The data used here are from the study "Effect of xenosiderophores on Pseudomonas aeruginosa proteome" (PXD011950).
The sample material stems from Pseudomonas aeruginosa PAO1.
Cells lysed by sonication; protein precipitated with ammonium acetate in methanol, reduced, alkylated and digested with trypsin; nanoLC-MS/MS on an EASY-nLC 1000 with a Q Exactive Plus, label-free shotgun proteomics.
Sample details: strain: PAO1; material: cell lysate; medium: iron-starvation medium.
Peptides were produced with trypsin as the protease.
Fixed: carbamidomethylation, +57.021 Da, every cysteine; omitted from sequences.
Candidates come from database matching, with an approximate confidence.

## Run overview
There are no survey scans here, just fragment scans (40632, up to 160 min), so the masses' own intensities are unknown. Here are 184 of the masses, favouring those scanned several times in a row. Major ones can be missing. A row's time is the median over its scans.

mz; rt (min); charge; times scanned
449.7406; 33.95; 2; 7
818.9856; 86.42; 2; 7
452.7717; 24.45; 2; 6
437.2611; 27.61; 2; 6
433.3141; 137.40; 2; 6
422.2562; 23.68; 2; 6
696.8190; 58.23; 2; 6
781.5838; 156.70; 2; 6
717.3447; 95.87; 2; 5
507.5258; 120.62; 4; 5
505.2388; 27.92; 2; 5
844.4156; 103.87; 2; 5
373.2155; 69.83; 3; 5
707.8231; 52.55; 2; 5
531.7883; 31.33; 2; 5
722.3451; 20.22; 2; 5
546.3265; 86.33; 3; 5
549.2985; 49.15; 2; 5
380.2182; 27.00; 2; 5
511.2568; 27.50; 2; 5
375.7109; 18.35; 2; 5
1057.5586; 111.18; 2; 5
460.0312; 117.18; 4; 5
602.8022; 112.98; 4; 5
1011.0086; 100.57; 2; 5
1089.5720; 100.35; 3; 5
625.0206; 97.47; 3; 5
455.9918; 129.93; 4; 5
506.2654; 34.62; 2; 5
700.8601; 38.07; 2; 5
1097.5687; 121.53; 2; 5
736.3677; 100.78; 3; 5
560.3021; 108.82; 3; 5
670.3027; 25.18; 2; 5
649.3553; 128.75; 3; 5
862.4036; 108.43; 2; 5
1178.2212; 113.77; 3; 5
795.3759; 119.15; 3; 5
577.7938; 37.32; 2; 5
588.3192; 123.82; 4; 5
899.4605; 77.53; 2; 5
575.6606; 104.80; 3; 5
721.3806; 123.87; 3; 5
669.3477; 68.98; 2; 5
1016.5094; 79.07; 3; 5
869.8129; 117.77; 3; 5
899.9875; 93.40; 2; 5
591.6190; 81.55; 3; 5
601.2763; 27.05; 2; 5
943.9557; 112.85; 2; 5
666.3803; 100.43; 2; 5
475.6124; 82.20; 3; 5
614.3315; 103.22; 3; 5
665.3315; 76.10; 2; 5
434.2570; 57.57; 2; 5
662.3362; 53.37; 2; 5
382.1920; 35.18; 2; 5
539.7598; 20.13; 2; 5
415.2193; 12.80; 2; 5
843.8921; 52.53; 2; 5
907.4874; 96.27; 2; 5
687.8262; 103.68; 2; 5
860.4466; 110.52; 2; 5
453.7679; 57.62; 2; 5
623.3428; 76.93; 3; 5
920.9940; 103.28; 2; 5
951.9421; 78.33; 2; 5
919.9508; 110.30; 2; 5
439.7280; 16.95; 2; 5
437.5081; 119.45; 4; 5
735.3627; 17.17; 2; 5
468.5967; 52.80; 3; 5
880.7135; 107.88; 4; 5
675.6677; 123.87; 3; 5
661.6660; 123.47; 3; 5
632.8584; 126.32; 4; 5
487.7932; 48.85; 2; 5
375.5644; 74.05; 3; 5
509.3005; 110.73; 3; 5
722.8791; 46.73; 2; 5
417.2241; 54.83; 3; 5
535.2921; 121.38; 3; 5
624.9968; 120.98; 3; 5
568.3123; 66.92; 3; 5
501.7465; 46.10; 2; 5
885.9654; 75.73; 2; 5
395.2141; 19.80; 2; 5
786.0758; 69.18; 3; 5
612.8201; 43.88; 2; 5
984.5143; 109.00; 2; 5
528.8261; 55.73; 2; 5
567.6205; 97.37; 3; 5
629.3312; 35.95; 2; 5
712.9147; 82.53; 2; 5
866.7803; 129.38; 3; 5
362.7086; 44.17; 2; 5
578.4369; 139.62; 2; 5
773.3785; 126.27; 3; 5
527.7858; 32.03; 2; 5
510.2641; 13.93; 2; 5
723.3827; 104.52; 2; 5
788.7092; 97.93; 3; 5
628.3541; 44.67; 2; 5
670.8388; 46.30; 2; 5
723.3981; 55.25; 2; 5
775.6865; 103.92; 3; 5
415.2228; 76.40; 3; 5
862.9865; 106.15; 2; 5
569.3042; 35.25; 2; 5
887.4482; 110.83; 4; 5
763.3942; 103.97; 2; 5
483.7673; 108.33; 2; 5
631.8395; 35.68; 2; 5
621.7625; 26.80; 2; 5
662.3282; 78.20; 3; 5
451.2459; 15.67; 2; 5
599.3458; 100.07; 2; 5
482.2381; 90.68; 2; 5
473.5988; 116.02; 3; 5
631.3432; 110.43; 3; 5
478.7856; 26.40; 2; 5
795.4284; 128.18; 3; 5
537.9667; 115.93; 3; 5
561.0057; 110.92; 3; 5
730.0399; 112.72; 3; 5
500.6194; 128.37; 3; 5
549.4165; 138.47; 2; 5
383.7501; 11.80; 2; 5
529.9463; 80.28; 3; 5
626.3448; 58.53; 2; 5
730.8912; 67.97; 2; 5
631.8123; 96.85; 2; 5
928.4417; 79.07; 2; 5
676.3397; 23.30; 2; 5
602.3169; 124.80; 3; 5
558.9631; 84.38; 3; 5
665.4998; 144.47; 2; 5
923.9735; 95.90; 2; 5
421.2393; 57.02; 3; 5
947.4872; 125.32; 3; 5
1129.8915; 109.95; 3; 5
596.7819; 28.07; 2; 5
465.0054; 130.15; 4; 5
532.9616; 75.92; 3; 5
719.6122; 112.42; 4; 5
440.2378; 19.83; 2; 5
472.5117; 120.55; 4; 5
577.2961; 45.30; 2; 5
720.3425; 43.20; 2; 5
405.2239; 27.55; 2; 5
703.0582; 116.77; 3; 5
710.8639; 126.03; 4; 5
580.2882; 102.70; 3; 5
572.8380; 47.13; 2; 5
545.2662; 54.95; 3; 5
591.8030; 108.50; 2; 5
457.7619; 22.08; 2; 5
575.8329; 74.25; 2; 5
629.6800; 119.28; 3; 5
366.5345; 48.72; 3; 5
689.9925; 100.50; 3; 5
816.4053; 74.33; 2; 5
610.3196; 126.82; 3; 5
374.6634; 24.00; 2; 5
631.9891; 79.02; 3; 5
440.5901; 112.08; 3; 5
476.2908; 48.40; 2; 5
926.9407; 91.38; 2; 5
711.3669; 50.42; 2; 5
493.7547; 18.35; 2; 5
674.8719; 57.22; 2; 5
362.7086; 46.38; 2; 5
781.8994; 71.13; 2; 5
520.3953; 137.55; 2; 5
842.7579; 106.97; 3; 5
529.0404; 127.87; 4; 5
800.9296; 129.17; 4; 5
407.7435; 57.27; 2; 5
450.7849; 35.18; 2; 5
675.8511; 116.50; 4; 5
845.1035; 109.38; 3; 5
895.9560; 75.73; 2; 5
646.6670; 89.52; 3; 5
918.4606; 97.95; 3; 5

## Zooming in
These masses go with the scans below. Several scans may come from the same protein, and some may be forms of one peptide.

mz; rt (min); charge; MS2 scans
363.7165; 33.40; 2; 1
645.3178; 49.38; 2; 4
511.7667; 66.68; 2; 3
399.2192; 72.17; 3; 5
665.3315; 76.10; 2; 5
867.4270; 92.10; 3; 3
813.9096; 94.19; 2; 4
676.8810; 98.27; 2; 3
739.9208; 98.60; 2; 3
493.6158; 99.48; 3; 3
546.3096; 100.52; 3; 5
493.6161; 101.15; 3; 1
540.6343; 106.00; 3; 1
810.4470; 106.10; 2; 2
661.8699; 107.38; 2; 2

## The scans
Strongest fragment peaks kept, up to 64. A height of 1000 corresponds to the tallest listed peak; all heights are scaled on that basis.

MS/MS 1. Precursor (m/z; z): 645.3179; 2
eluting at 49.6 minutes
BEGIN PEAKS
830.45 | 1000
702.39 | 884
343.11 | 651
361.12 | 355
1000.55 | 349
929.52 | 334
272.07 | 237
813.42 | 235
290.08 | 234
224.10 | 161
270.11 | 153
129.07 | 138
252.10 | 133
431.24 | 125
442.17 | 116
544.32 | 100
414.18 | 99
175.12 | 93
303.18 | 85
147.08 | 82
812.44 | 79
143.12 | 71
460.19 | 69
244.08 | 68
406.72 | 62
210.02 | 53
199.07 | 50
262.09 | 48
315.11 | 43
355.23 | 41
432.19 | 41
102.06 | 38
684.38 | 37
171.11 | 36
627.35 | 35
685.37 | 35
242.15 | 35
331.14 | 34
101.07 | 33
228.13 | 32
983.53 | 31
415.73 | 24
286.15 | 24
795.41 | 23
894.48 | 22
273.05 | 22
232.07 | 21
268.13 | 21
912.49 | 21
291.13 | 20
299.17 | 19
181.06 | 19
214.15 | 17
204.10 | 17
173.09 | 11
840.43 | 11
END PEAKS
Annotation:
101.07  Q immonium
102.06  a1
143.12  int AV-CO
171.11  int AV
175.12  y1
214.15  int LQ-CO
228.13  int VQ
232.07  int CA
242.15  int LQ
262.09  a2
272.07  b2-H2O
286.15  y2-NH3
290.08  b2
299.17  int AVQ
303.18  y2
331.14  int CAV
343.11  b3-H2O
361.12  b3
406.72  y7-H2O(2+)
415.73  y7(2+)
431.24  y3
432.19  a4
442.17  b4-H2O
460.19  b4
544.32  y4
684.38  y6-H2O
685.37  y6-NH3
702.39  y6
812.44  y7-H2O
813.42  y7-NH3
830.45  y7
912.49  y8-NH3
929.52  y8
983.53  y9-NH3
1000.55  y9
Rank 1: ECAVQGTLQQR
How sure: 99%
From: Pyoverdine synthetase D (pvdD, Q9I182)

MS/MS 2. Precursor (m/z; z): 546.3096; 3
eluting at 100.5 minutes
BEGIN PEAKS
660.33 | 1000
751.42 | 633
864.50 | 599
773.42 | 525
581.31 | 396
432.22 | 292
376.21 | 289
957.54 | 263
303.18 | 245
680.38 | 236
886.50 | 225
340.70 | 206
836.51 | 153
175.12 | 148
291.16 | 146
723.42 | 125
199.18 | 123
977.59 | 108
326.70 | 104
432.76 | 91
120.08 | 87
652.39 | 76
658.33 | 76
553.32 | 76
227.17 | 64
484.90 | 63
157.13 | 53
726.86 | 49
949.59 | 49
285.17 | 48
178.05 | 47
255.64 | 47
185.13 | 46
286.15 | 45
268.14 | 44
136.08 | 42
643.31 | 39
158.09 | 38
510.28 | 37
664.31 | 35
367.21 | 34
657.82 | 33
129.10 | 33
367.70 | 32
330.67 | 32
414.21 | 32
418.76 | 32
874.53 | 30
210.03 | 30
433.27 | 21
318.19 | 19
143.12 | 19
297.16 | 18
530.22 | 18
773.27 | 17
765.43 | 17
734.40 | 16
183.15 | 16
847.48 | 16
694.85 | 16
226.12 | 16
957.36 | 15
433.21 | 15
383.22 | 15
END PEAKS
Annotation:
157.13  int AL-CO
158.09  y1-NH3
175.12  y1
185.13  int AL
199.18  int LI-CO
226.12  int PQ
227.17  int LI
255.64  b4(2+)
268.14  b2-NH3
285.17  b2
286.15  y2-NH3
291.16  b5(2+)
297.16  int PQA
303.18  y2
330.67  y5(2+)
340.70  b6(2+)
367.21  b7-H2O(2+)
367.70  b7-NH3(2+)
376.21  b7(2+)
414.21  y3-H2O
432.22  y3
432.76  b8(2+)
510.28  b4
530.22  y4-NH3
581.31  b5
643.31  y5-NH3
652.39  a6
660.33  y5
680.38  b6
723.42  a7
734.40  b7-NH3
751.42  b7
773.42  y6
836.51  a8
847.48  b8-NH3
864.50  b8
886.50  y7
949.59  a9
957.54  y8
977.59  b9
Rank 1: QRPQAVALILDEQR
How sure: 99%
From: Pyoverdine synthetase D (pvdD, Q9I182)

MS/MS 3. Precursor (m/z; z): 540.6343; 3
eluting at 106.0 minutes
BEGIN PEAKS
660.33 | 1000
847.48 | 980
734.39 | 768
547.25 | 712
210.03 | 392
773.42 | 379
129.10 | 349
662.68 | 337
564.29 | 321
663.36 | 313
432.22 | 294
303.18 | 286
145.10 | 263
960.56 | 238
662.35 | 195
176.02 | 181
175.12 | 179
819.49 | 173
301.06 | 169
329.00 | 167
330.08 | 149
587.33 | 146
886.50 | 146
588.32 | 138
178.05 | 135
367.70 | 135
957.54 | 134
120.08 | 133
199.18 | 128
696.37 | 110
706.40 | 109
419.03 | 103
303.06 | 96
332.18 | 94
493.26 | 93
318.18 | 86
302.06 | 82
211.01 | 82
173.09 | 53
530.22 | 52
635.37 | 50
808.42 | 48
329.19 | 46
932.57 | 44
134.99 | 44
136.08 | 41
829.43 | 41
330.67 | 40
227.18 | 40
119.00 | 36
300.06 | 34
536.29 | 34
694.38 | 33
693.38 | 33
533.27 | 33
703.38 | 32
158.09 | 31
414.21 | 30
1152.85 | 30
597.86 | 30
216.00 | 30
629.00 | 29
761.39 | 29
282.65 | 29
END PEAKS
Against scan 2, the neutral mass is about 17.03 Da lighter. Shared peaks include scan 2's y1, y2, y3, y5, y5(2+), y6, y7 and y8. Moved by the same mass, divided by the ion's charge: that scan's b4 to 493.26, b5 to 564.29, b5(2+) to 282.65, b6 to 663.36, b6(2+) to 332.18.
Annotation:
158.09  y1-NH3
175.12  y1
199.18  int LI-CO
227.18  int LI
282.65  b5(2+)
303.18  y2
330.67  y5(2+)
332.18  b6(2+)
367.70  b7(2+)
414.21  y3-H2O
432.22  y3
493.26  b4
530.22  y4-NH3
536.29  a5
547.25  y4
564.29  b5
635.37  a6
660.33  y5
663.36  b6
706.40  a7
734.39  b7
773.42  y6
819.49  a8
847.48  b8
886.50  y7
932.57  a9
957.54  y8
960.56  b9
Rank 1: (pyro)-QRPQAVALILDEQR
How sure: 99%
From: Pyoverdine synthetase D (pvdD, Q9I182)

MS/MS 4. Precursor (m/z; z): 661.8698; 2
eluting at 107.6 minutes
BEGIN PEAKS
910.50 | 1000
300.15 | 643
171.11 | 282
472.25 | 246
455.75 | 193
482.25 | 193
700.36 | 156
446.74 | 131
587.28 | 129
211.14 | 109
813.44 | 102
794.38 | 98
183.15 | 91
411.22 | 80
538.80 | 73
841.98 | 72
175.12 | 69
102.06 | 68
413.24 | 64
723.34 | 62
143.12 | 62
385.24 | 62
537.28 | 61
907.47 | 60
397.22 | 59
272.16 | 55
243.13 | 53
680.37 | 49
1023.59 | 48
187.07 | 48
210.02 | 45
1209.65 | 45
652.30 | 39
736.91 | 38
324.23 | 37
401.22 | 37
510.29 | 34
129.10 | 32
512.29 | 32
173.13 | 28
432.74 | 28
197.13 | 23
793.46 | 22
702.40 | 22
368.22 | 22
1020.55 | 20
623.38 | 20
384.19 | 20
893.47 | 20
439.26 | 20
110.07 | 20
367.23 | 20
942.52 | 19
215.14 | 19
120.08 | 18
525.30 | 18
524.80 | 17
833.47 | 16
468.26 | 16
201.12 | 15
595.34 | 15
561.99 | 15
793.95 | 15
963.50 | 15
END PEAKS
Annotation:
102.06  E immonium
143.12  a2
171.11  b2
175.12  y1
183.15  int LP-CO
187.07  int GE
211.14  int LP
215.14  int EL-CO
243.13  int EL
272.16  a3
300.15  b3
324.23  int LPL
384.19  y3-NH3
385.24  a4
401.22  y3
413.24  b4
439.26  int PLLD
455.75  y8(2+)
472.25  y4
510.29  b5
512.29  y9(2+)
587.28  y5
623.38  b6
700.36  y6
813.44  y7
893.47  y8-NH3
910.50  y8
1023.59  y9
1209.65  y11
Rank 1: LGELPLLDAPER
How sure: 99%
From: Pyoverdine synthetase D (pvdD, Q9I182)

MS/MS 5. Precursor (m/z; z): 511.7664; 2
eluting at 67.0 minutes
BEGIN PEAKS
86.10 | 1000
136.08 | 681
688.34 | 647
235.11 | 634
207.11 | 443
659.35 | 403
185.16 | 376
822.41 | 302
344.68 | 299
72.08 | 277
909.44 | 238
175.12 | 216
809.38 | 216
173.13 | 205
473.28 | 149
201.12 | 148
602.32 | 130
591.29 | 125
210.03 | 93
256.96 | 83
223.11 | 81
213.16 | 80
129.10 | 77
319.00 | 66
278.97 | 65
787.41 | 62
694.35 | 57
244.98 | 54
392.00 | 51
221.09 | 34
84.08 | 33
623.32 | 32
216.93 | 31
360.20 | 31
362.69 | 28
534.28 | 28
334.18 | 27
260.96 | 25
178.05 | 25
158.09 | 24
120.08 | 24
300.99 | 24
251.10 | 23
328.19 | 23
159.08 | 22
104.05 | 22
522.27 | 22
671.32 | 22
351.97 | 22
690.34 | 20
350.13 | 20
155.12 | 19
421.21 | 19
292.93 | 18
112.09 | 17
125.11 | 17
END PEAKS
Annotation:
86.10  L/I immonium
112.09  R-NH3 immonium
136.08  Y immonium
158.09  y1-NH3
173.13  a2
175.12  y1
201.12  b2
221.09  int YG
223.11  int SY-CO
251.10  int SY
350.13  int YGE
360.20  y3
421.21  b4
473.28  y4
602.32  y5
659.35  y6
822.41  y7
909.44  y8
Rank 1: LSYGELNAR
How sure: 99%
From: Pyoverdine synthetase D (pvdD, Q9I182)
Probable co-eluting peptide: AYVPGMVER (2+, m/z 511.26): b2 235.11, b3 334.18, y5 591.29, y6 688.34, y7 787.41

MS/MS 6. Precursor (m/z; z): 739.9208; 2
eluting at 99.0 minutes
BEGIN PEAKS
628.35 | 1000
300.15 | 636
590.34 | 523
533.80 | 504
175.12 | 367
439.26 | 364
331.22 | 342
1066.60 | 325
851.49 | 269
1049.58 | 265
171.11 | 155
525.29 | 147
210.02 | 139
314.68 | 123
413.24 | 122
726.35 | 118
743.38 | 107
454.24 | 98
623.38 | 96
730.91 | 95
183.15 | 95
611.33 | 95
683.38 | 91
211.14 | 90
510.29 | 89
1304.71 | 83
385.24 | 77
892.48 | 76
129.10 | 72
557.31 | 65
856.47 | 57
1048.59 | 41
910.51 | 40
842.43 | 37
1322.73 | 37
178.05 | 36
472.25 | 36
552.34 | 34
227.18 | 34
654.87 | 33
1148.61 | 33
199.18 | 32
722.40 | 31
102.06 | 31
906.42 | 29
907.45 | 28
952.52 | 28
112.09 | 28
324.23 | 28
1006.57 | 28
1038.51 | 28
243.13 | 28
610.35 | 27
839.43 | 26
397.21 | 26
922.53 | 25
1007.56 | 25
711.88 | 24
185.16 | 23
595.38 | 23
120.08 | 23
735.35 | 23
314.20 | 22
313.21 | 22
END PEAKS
Against scan 4, this peptide measures about 156.10 Da heavier. Shared peaks include that scan's b2, b3, b4, b5, b6 and y1. Moved by the same mass: scan 4's y3 to 557.31 (y4 here), y4 to 628.35 (y5 here), y5 to 743.38 (y6 here), y6 to 856.47 (y7 here), y8 to 1066.60 (y9 here).
Annotation:
102.06  E immonium
112.09  R-NH3 immonium
171.11  b2
175.12  y1
183.15  int LP-CO
199.18  int LL-CO
211.14  int LP
227.18  int LL
243.13  int EL
300.15  b3
313.21  y2-H2O
314.20  y2-NH3
324.23  int LPL
331.22  y2
385.24  a4
397.21  int GELP
413.24  b4
439.26  int PLLD
454.24  int APER
510.29  b5
525.29  y9-NH3(2+)
533.80  y9(2+)
557.31  y4
590.34  y10(2+)
595.38  a6
610.35  y5-H2O
611.33  y5-NH3
623.38  b6
628.35  y5
654.87  y11(2+)
683.38  y12(2+)
726.35  y6-NH3
730.91  p-H2O(2+)
743.38  y6
839.43  y7-NH3
851.49  b8
856.47  y7
922.53  b9
952.52  y8-NH3
1048.59  y9-H2O
1049.58  y9-NH3
1066.60  y9
1148.61  b11
1304.71  b12
Rank 1: LGELPLLDAPERR
How sure: 99%
From: Pyoverdine synthetase D (pvdD, Q9I182)

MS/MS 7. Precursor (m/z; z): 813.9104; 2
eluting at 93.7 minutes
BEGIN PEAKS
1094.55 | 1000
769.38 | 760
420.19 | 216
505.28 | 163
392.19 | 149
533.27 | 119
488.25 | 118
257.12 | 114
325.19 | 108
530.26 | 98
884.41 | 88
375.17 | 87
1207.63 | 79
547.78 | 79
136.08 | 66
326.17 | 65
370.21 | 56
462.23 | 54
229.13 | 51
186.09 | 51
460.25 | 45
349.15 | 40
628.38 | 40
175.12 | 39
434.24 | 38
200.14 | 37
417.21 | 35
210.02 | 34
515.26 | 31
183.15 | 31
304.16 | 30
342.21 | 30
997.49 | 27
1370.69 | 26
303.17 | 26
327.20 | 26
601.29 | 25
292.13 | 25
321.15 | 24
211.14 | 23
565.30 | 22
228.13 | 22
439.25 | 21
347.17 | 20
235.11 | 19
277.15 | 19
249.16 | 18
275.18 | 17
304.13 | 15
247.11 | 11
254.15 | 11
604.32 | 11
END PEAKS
Annotation:
136.08  Y immonium
175.12  y1
183.15  int LP-CO
186.09  b3
211.14  int LP
229.13  a4
235.11  int AY
249.16  int YL-CO
257.12  b4
277.15  int YL
292.13  int GAY
304.16  y2
326.17  int PLD
349.15  int GGAY
392.19  a5
420.19  b5
439.25  int LPLD
505.28  a6
515.26  b6-H2O
530.26  y4
533.27  b6
547.78  y10(2+)
565.30  int PLDPAA
601.29  y5
604.32  y11(2+)
769.38  y7
884.41  y8
997.49  y9
1094.55  y10
1207.63  y11
1370.69  y12
Rank 1: AGGAYLPLDPAAPEER
How sure: 99%
From: Pyoverdine synthetase D (pvdD, Q9I182)

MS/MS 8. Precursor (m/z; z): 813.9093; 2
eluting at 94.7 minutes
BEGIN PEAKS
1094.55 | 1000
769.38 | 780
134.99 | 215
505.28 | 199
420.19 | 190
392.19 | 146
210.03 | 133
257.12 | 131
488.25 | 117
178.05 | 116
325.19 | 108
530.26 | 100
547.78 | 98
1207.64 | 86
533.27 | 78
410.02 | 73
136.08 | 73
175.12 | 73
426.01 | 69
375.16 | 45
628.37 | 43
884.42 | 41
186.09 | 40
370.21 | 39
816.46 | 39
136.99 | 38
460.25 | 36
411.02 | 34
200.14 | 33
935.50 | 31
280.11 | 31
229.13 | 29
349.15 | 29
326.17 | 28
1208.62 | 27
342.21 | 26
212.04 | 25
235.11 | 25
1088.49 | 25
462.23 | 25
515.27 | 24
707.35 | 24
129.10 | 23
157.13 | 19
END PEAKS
The same precursor as scan 7. The peaks in common include scan 7's b6, y1, y4, y7, y8, y10, y10(2+) and y11.
Annotation:
136.08  Y immonium
175.12  y1
186.09  b3
229.13  a4
235.11  int AY
257.12  b4
326.17  int PLD
349.15  int GGAY
392.19  a5
420.19  b5
505.28  a6
515.27  b6-H2O
530.26  y4
533.27  b6
547.78  y10(2+)
769.38  y7
884.42  y8
1094.55  y10
1207.64  y11
Rank 1: AGGAYLPLDPAAPEER
How sure: 99%
From: Pyoverdine synthetase D (pvdD, Q9I182)

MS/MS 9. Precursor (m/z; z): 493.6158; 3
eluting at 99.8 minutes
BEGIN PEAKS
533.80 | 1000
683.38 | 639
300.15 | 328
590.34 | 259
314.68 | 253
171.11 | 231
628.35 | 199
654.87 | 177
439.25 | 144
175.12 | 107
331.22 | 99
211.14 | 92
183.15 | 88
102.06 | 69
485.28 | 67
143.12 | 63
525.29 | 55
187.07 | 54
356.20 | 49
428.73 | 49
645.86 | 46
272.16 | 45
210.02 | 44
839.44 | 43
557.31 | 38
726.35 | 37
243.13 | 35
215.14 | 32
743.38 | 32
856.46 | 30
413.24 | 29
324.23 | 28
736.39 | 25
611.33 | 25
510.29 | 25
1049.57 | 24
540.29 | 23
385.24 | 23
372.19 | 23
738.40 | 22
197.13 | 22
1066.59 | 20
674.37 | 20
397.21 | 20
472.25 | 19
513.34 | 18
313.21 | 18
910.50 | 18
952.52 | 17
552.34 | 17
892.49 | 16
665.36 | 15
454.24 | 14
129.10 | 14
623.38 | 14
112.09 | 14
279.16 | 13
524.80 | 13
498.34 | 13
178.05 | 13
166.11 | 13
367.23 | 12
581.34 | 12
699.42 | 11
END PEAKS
Same neutral mass as scan 6, in a different charge state. The peaks in common include that scan's y5, y6, y7, y9, y9(2+), y10(2+), y11(2+) and y12(2+).
Annotation:
102.06  E immonium
112.09  R-NH3 immonium
143.12  a2
166.11  y2(2+)
171.11  b2
175.12  y1
183.15  int LP-CO
187.07  int GE
211.14  int LP
215.14  int EL-CO
243.13  int EL
272.16  a3
279.16  y4(2+)
300.15  b3
313.21  y2-H2O
314.68  y5(2+)
324.23  int LPL
331.22  y2
372.19  y6(2+)
385.24  a4
397.21  int GELP
413.24  b4
428.73  y7(2+)
439.25  int PLLD
454.24  int APER
485.28  y8(2+)
510.29  b5
524.80  y9-H2O(2+)
525.29  y9-NH3(2+)
533.80  y9(2+)
540.29  y4-NH3
557.31  y4
581.34  y10-H2O(2+)
590.34  y10(2+)
611.33  y5-NH3
623.38  b6
628.35  y5
645.86  y11-H2O(2+)
654.87  y11(2+)
674.37  y12-H2O(2+)
683.38  y12(2+)
726.35  y6-NH3
743.38  y6
839.44  y7-NH3
856.46  y7
952.52  y8-NH3
1049.57  y9-NH3
1066.59  y9
Rank 1: LGELPLLDAPERR
How sure: 99%
From: Pyoverdine synthetase D (pvdD, Q9I182)

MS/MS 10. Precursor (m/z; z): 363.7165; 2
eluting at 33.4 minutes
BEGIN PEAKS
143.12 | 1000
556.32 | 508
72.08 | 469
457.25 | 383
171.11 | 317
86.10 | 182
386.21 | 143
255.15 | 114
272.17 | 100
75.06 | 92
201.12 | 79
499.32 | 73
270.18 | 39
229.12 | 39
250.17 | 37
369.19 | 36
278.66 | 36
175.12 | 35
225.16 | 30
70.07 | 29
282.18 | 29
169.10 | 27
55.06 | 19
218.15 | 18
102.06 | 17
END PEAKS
Annotation:
70.07  P immonium
72.08  V immonium
86.10  L/I immonium
143.12  a2
171.11  b2
175.12  y1
255.15  y2-NH3
270.18  b3
272.17  y2
278.66  y5(2+)
369.19  y3-NH3
386.21  y3
457.25  y4
556.32  y5
Rank 1: GIVANPR
How sure: 99%
From: Pyoverdine synthetase D (pvdD, Q9I182)

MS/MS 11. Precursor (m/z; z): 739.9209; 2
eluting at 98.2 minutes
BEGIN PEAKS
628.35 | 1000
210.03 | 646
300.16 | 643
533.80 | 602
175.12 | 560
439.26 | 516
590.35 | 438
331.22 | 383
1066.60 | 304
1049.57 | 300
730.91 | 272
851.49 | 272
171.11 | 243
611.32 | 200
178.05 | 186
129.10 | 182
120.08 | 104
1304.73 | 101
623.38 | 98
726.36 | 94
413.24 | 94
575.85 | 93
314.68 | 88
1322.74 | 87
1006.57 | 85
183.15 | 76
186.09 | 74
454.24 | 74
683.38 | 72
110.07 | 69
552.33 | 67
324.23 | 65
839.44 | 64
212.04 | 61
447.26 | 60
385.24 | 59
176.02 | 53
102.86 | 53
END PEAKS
The same precursor as scan 6. The peaks in common include scan 6's b12, y1, y2, y5, y9, y9(2+), y10(2+) and y12(2+).
Annotation:
171.11  b2
175.12  y1
300.16  b3
324.23  int LPL
331.22  y2
385.24  a4
413.24  b4
439.26  int PLLD
454.24  int APER
533.80  y9(2+)
590.35  y10(2+)
611.32  y5-NH3
623.38  b6
628.35  y5
683.38  y12(2+)
726.36  y6-NH3
730.91  p-H2O(2+)
839.44  y7-NH3
851.49  b8
1049.57  y9-NH3
1066.60  y9
1304.73  b12
Rank 1: LGELPLLDAPERR
How sure: 99%
From: Pyoverdine synthetase D (pvdD, Q9I182)

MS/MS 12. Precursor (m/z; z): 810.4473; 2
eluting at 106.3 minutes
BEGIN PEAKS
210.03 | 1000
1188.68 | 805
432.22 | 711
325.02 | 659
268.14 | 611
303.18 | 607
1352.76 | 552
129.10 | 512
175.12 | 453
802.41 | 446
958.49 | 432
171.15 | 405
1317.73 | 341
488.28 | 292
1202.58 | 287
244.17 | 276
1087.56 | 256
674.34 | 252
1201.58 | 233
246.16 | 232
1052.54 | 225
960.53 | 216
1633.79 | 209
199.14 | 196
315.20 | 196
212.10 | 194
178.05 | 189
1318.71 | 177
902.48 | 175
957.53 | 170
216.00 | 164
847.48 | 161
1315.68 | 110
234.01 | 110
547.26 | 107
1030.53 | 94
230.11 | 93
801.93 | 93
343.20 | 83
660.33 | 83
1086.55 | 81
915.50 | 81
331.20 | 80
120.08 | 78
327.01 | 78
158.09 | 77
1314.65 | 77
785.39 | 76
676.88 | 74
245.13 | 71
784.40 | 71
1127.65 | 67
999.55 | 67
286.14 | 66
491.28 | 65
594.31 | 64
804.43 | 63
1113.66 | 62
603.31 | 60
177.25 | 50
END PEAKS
Same neutral mass as scan 3, at another charge and at about the same time. The peaks in common include scan 3's b8, y1, y2, y3, y5 and y8.
Annotation:
158.09  y1-NH3
175.12  y1
268.14  b2
303.18  y2
432.22  y3
660.33  y5
676.88  y12(2+)
801.93  p-NH3(2+)
847.48  b8
957.53  y8
1127.65  y10
1188.68  b11
1317.73  b12
1352.76  y12
Rank 1: (pyro)-QRPQAVALILDEQR
How sure: 99%
From: Pyoverdine synthetase D (pvdD, Q9I182)
Probable co-eluting peptide: VVINKENTTIIDGAGVQADIEAR (3+, m/z 809.43): b2 199.14, y2 246.16, y4 488.28, y5 603.31, y7 802.41, y9 958.49, b9 999.55, y11 1086.55, y12 1201.58

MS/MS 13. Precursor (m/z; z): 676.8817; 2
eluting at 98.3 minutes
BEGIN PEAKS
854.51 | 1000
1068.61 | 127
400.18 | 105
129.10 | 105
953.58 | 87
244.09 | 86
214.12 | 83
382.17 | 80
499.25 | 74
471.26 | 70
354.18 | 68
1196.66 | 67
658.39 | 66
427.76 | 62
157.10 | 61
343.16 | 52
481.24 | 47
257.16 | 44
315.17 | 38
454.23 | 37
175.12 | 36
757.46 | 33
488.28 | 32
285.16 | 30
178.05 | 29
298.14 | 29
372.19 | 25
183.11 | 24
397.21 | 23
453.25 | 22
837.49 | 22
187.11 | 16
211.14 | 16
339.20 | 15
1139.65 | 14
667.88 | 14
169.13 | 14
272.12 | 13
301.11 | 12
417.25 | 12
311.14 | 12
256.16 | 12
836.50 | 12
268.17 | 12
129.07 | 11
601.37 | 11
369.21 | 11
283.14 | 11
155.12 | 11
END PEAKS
Annotation:
129.07  int GA
129.10  a2
157.10  b2
175.12  y1
214.12  b3
244.09  int GAD
257.16  a4
285.16  b4
343.16  int VGAD
372.19  a5
382.17  b5-H2O
400.18  b5
417.25  y3
427.76  y8(2+)
471.26  y4-NH3
481.24  b6-H2O
488.28  y4
499.25  b6
601.37  y5
658.39  y6
667.88  p-H2O(2+)
757.46  y7
836.50  y8-H2O
837.49  y8-NH3
854.51  y8
953.58  y9
1068.61  y10
1139.65  y11
1196.66  y12
Rank 1: GVGADVPVGLALER
How sure: 99%
From: Pyoverdine synthetase D (pvdD, Q9I182)

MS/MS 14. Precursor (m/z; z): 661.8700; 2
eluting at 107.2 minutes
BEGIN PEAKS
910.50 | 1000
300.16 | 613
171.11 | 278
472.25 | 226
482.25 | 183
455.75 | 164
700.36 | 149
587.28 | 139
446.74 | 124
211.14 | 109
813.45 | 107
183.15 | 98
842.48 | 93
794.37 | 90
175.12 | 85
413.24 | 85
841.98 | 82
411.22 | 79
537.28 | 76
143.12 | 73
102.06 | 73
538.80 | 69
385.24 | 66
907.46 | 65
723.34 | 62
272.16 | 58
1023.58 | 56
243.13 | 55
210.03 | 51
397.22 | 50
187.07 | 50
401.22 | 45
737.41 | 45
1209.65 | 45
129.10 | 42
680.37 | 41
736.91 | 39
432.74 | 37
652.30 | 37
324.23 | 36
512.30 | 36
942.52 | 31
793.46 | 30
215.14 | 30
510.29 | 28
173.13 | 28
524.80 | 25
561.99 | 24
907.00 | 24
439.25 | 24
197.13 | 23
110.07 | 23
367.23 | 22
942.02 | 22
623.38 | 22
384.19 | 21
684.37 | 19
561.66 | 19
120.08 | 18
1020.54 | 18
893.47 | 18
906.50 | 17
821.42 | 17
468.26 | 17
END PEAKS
Same precursor as scan 4 and at about the same time. The peaks in common include scan 4's y5, y6, y7, y8, y8(2+), y9, y9(2+) and y11.
Annotation:
102.06  E immonium
143.12  a2
171.11  b2
175.12  y1
183.15  int LP-CO
187.07  int GE
211.14  int LP
215.14  int EL-CO
243.13  int EL
272.16  a3
300.16  b3
324.23  int LPL
384.19  y3-NH3
385.24  a4
401.22  y3
413.24  b4
439.25  int PLLD
455.75  y8(2+)
472.25  y4
510.29  b5
512.30  y9(2+)
587.28  y5
623.38  b6
700.36  y6
813.45  y7
893.47  y8-NH3
910.50  y8
1023.58  y9
1209.65  y11
Rank 1: LGELPLLDAPER
How sure: 99%
From: Pyoverdine synthetase D (pvdD, Q9I182)

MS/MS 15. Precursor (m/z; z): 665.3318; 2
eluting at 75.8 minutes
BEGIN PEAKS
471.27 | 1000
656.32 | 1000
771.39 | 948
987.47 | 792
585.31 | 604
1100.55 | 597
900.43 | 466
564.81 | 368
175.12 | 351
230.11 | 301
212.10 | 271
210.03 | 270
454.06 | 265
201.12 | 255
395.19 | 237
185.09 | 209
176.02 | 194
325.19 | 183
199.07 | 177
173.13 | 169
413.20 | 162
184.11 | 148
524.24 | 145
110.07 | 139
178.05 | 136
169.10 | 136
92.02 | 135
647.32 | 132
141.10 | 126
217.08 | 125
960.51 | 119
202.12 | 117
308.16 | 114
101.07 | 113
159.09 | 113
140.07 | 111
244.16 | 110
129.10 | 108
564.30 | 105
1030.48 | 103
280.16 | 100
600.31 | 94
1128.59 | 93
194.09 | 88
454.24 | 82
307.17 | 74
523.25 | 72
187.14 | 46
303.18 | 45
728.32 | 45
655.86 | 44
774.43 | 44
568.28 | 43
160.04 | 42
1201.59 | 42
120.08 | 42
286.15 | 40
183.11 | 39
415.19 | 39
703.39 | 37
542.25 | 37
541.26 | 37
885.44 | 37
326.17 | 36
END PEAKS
Annotation:
101.07  a1
141.10  int PA-CO
159.09  W immonium
169.10  int PA
173.13  int LS-CO
175.12  y1
183.11  int LS-H2O
199.07  int SE-H2O
201.12  int LS
202.12  a2
212.10  b2-H2O
217.08  int SE
230.11  b2
286.15  y2-NH3
303.18  y2
325.19  b3-H2O
326.17  b3-NH3
413.20  b4-NH3
454.24  y4-NH3
471.27  y4
541.26  b5-H2O
542.25  b5-NH3
568.28  y5-NH3
585.31  y5
656.32  p-H2O(2+)
728.32  b6-NH3
771.39  y6
900.43  y7
987.47  y8
1100.55  y9
1201.59  y10
Rank 1: QTLSEWNPAQR
How sure: 99%
From: Pyoverdine synthetase D (pvdD, Q9I182)

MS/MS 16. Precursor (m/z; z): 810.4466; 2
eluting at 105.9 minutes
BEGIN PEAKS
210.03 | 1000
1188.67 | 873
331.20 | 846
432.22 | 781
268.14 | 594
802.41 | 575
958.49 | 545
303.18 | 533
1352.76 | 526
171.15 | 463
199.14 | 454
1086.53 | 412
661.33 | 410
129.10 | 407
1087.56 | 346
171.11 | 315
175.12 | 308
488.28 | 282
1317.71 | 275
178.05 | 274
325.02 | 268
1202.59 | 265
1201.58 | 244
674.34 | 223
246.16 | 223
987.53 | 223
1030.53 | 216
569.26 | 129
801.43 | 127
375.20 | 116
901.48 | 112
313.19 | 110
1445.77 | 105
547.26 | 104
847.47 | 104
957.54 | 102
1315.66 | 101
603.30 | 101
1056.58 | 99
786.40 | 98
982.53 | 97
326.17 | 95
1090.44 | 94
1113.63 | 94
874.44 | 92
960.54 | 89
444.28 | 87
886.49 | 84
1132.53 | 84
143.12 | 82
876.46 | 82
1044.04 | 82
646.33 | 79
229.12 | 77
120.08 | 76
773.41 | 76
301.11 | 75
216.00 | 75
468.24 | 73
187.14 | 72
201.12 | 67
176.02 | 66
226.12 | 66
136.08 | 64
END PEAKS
The same precursor as scan 12 and at about the same time. Recurring here: scan 12's b8, b11, b12, y1, y2, y3, y8 and y12.
Annotation:
175.12  y1
268.14  b2
303.18  y2
432.22  y3
646.33  b6-NH3
773.41  y6
801.43  p-H2O(2+)
847.47  b8
886.49  y7
957.54  y8
1188.67  b11
1317.71  b12
1352.76  y12
1445.77  b13
Rank 1: (pyro)-QRPQAVALILDEQR
How sure: 99%
From: Pyoverdine synthetase D (pvdD, Q9I182)
Probable co-eluting peptide: VVINKENTTIIDGAGVQADIEAR (3+, m/z 809.43): b2 199.14, y2 246.16, y3 375.20, y4 488.28, y6 674.34, y7 802.41, y8 901.48, y9 958.49, y12 1201.58

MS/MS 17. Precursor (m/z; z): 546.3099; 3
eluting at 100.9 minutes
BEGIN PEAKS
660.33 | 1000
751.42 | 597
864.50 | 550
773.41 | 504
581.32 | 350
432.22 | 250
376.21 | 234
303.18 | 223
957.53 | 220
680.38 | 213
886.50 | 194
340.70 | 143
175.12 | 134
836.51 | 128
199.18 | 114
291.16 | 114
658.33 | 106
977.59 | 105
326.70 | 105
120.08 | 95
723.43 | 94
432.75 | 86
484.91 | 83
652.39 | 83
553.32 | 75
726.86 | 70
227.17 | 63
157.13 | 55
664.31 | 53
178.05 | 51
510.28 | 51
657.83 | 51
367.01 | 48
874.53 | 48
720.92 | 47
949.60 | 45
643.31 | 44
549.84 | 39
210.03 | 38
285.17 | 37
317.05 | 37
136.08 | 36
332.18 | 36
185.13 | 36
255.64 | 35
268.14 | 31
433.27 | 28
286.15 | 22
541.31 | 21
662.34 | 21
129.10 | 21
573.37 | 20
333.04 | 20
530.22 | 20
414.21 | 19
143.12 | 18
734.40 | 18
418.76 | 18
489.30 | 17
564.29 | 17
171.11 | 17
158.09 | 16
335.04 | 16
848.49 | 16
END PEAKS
Same precursor as scan 2 and at about the same time. The peaks in common include that scan's b9, y1, y2, y3, y5, y6, y7 and y8.
Annotation:
143.12  int AV-CO
157.13  int AL-CO
158.09  y1-NH3
171.11  int AV
175.12  y1
185.13  int AL
199.18  int LI-CO
227.17  int LI
255.64  b4(2+)
268.14  b2-NH3
285.17  b2
286.15  y2-NH3
291.16  b5(2+)
303.18  y2
332.18  b6-NH3(2+)
340.70  b6(2+)
376.21  b7(2+)
414.21  y3-H2O
432.22  y3
432.75  b8(2+)
489.30  b9(2+)
510.28  b4
530.22  y4-NH3
553.32  a5
564.29  b5-NH3
581.32  b5
643.31  y5-NH3
652.39  a6
660.33  y5
680.38  b6
723.43  a7
734.40  b7-NH3
751.42  b7
773.41  y6
836.51  a8
864.50  b8
886.50  y7
949.60  a9
957.53  y8
977.59  b9
Rank 1: QRPQAVALILDEQR
How sure: 99%
From: Pyoverdine synthetase D (pvdD, Q9I182)

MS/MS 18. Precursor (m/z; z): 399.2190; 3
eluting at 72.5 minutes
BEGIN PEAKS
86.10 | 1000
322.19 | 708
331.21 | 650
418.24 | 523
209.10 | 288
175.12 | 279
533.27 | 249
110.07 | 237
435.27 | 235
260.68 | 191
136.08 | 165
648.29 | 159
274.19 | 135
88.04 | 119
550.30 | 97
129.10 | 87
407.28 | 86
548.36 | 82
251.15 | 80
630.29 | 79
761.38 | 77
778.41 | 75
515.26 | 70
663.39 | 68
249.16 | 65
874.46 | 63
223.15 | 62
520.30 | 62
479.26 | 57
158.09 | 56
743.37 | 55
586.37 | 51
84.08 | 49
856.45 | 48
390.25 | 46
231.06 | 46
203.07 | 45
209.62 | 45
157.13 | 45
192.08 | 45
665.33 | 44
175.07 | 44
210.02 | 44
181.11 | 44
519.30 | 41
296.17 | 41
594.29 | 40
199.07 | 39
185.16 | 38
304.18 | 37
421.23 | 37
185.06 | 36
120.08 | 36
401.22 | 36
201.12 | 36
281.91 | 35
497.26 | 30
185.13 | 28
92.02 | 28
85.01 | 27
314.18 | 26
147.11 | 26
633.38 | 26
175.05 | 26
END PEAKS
Annotation:
86.10  L/I immonium
88.04  D immonium
110.07  H immonium
157.13  a2
158.09  y1-NH3
175.07  int DS-CO
175.12  y1
181.11  int AH-CO
185.06  int DS-H2O
185.13  b2
203.07  int DS
209.10  int AH
209.62  y4(2+)
223.15  int HI-CO
231.06  int DD
251.15  int HI
274.19  y2
304.18  b3-H2O
314.18  y3-NH3
322.19  b3
331.21  y3
401.22  y4-NH3
407.28  a4
418.24  y4
435.27  b4
479.26  int HILD
497.26  y9-H2O(2+)
515.26  y5-H2O
533.27  y5
548.36  b5
630.29  y6-H2O
648.29  y6
663.39  b6
743.37  y7-H2O
761.38  y7
778.41  b7
856.45  y8-H2O
874.46  y8
Rank 1: LAHILDDSGVR
How sure: 99%
From: Pyoverdine synthetase D (pvdD, Q9I182)

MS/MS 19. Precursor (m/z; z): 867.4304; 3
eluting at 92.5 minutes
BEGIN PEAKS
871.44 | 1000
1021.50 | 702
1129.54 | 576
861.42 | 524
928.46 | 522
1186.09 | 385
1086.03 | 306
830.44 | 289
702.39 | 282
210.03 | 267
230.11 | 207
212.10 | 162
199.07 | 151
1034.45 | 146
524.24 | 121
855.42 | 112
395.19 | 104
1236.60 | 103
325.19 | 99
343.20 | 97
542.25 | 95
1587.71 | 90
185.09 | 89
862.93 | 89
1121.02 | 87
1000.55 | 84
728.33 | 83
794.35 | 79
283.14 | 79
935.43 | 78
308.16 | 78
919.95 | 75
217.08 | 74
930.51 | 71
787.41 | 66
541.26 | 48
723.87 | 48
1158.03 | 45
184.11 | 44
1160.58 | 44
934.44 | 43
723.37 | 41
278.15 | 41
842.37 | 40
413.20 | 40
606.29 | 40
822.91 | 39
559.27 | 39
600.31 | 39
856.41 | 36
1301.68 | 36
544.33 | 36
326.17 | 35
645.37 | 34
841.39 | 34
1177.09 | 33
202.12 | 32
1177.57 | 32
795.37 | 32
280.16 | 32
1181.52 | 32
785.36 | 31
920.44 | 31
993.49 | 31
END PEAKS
Against scan 1, the neutral mass is about 1310.65 Da heavier. Shared peaks include that scan's y4, y6, y7 and y9.
Annotation:
199.07  int SE-H2O
202.12  a2
212.10  b2-H2O
217.08  int SE
230.11  b2
283.14  int NPA
325.19  b3-H2O
326.17  b3-NH3
343.20  b3
413.20  b4-NH3
541.26  b5-H2O
542.25  b5-NH3
544.33  y4
559.27  b5
645.37  y5
702.39  y6
723.37  y12(2+)
723.87  y12(2+) isotope
728.33  b6-NH3
822.91  y14(2+)
830.44  y7
841.39  b7-H2O
842.37  b7-NH3
861.42  p-H2O(3+)
862.93  y15-NH3(2+)
871.44  y15(2+)
919.95  y16-NH3(2+)
928.46  y16(2+)
1000.55  y9
1021.50  y17(2+)
1086.03  y18(2+)
1121.02  y19-NH3(2+)
1129.54  y19(2+)
1160.58  y10
1177.09  y20-H2O(2+)
1177.57  y20-NH3(2+)
1186.09  y20(2+)
1236.60  y21(2+)
Rank 1: QTLSEWNPAQRECAVQGTLQQR
How sure: 99%
From: Pyoverdine synthetase D (pvdD, Q9I182)
Probable co-eluting peptide: GVESGGEVQGLPAHTFPTDDGGVDMK (3+, m/z 867.40): y2 278.15, y6 606.29, y10 1034.45, y11 1181.52, y15 1587.71

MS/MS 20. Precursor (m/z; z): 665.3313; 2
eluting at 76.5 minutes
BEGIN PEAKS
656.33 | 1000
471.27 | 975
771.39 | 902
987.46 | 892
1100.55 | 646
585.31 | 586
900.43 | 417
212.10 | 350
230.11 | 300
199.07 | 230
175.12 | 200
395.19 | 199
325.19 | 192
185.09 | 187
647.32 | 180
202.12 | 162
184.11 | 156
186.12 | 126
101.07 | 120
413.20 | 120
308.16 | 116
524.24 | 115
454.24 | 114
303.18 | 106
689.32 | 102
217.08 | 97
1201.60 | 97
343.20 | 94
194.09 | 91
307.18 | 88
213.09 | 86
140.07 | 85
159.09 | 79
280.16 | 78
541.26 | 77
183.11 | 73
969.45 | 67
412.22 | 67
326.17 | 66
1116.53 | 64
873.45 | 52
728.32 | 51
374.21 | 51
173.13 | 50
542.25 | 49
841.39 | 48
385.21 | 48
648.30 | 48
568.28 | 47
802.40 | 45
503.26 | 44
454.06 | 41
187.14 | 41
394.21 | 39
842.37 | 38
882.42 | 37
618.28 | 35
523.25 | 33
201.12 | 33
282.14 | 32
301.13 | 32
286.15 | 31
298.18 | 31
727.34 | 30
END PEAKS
Same precursor as scan 15. The peaks in common include that scan's y2, y4, y5, y6, y7, y8, y9 and y10.
Annotation:
101.07  a1
159.09  W immonium
173.13  int LS-CO
175.12  y1
183.11  int LS-H2O
199.07  int SE-H2O
201.12  int LS
202.12  a2
212.10  b2-H2O
213.09  b2-NH3
217.08  int SE
230.11  b2
286.15  y2-NH3
301.13  int WN
303.18  y2
325.19  b3-H2O
326.17  b3-NH3
343.20  b3
374.21  y3
412.22  b4-H2O
413.20  b4-NH3
454.24  y4-NH3
471.27  y4
541.26  b5-H2O
568.28  y5-NH3
585.31  y5
656.33  p-H2O(2+)
727.34  b6-H2O
728.32  b6-NH3
771.39  y6
841.39  b7-H2O
842.37  b7-NH3
882.42  y7-H2O
900.43  y7
969.45  y8-H2O
987.46  y8
1100.55  y9
1201.60  y10
Rank 1: QTLSEWNPAQR
How sure: 99%
From: Pyoverdine synthetase D (pvdD, Q9I182)

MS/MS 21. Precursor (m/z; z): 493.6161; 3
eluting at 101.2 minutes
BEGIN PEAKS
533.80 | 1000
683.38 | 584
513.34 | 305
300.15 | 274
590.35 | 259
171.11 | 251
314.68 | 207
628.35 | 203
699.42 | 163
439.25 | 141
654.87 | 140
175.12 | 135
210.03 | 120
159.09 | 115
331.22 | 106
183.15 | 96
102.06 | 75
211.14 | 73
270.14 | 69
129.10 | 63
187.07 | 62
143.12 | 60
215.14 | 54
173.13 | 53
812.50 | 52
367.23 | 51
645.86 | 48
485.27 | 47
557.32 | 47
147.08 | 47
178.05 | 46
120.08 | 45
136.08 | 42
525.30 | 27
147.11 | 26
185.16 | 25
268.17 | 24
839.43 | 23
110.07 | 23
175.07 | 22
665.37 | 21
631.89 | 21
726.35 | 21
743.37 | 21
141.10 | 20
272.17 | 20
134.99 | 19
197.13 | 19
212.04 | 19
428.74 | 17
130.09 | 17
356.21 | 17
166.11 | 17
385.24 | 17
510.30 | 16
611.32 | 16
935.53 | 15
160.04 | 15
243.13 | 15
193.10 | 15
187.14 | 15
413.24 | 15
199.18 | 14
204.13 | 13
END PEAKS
Same neutral mass as scan 6, at another charge, but 2 min later. Recurring here: scan 6's y2, y4, y5, y6, y9(2+), y10(2+), y11(2+) and y12(2+).
Annotation:
102.06  E immonium
143.12  a2
166.11  y2(2+)
171.11  b2
175.12  y1
183.15  int LP-CO
187.07  int GE
211.14  int LP
215.14  int EL-CO
243.13  int EL
300.15  b3
314.68  y5(2+)
331.22  y2
385.24  a4
413.24  b4
428.74  y7(2+)
439.25  int PLLD
485.27  y8(2+)
510.30  b5
525.30  y9-NH3(2+)
533.80  y9(2+)
557.32  y4
590.35  y10(2+)
628.35  y5
645.86  y11-H2O(2+)
654.87  y11(2+)
683.38  y12(2+)
726.35  y6-NH3
743.37  y6
Rank 1: LGELPLLDAPERR
How sure: 99%
From: Pyoverdine synthetase D (pvdD, Q9I182)

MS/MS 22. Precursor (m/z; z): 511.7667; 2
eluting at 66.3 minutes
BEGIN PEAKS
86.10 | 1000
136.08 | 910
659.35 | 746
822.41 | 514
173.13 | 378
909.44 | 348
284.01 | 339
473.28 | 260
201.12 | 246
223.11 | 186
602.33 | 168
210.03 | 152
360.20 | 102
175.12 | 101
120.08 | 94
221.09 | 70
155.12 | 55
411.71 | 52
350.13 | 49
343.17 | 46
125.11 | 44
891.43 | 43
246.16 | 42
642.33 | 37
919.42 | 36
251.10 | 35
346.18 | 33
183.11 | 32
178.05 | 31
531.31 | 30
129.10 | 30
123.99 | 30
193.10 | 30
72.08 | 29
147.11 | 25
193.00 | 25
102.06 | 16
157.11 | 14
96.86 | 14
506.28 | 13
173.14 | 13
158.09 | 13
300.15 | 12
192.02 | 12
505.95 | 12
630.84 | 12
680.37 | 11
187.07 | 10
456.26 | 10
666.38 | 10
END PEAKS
The same precursor as scan 5. The peaks in common include scan 5's b2, y1, y3, y4, y5, y6, y7 and y8.
Annotation:
86.10  L/I immonium
102.06  E immonium
136.08  Y immonium
157.11  y1-H2O
158.09  y1-NH3
173.13  a2
175.12  y1
183.11  b2-H2O
187.07  int GE
193.10  int YG-CO
201.12  b2
221.09  int YG
223.11  int SY-CO
246.16  y2
251.10  int SY
300.15  int GEL
343.17  y3-NH3
346.18  b3-H2O
350.13  int YGE
360.20  y3
411.71  y7(2+)
456.26  y4-NH3
473.28  y4
602.33  y5
659.35  y6
822.41  y7
891.43  y8-H2O
909.44  y8
Rank 1: LSYGELNAR
How sure: 99%
From: Pyoverdine synthetase D (pvdD, Q9I182)

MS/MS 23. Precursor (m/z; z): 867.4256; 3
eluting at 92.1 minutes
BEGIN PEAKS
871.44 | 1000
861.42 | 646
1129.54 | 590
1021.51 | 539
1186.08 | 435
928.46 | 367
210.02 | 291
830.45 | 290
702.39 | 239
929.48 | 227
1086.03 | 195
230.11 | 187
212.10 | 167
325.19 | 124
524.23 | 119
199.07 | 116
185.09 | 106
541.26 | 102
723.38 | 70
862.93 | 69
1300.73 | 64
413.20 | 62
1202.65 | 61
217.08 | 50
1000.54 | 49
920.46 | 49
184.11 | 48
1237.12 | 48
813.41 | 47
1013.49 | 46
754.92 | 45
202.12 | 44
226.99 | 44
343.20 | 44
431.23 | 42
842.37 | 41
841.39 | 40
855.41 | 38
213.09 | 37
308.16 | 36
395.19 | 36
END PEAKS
Same precursor as scan 19 and at about the same time. The peaks in common include scan 19's y9, y12(2+), y15(2+), y16(2+), y17(2+), y18(2+), y19(2+) and y20(2+).
Annotation:
199.07  int SE-H2O
202.12  a2
212.10  b2-H2O
213.09  b2-NH3
217.08  int SE
230.11  b2
325.19  b3-H2O
343.20  b3
413.20  b4-NH3
431.23  y3
541.26  b5-H2O
702.39  y6
723.38  y12(2+)
813.41  y7-NH3
830.45  y7
841.39  b7-H2O
842.37  b7-NH3
861.42  p-H2O(3+)
862.93  y15-NH3(2+)
871.44  y15(2+)
928.46  y16(2+)
1000.54  y9
1021.51  y17(2+)
1086.03  y18(2+)
1129.54  y19(2+)
1186.08  y20(2+)
Rank 1: QTLSEWNPAQRECAVQGTLQQR
How sure: 99%
From: Pyoverdine synthetase D (pvdD, Q9I182)

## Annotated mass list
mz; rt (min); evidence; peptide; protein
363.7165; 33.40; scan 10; GIVANPR; pvdD
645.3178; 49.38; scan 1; ECAVQGTLQQR; pvdD
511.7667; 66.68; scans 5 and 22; LSYGELNAR; pvdD
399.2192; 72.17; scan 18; LAHILDDSGVR; pvdD
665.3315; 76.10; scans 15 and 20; QTLSEWNPAQR; pvdD
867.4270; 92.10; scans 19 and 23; QTLSEWNPAQRECAVQGTLQQR; pvdD
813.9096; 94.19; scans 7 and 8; AGGAYLPLDPAAPEER; pvdD
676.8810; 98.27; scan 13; GVGADVPVGLALER; pvdD
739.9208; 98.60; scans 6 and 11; LGELPLLDAPERR; pvdD
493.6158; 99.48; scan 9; LGELPLLDAPERR; pvdD
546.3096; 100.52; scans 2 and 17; QRPQAVALILDEQR; pvdD
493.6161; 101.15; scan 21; LGELPLLDAPERR; pvdD
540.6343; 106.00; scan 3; (pyro)-QRPQAVALILDEQR; pvdD
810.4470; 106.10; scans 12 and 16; (pyro)-QRPQAVALILDEQR; pvdD
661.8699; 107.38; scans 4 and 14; LGELPLLDAPER; pvdD

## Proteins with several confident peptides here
- Scans 1, 2, 3, 4, 5, 6, 7, 8, 9, 10, 11, 12, 13, 14, 15, 16, 17, 18, 19, 20, 21, 22 and 23: 11 peptides of Pyoverdine synthetase D (pvdD, Q9I182). These scans cover residues 464-470, 473-507, 514-536, 548-561 and 575-601 of its 2448 residues.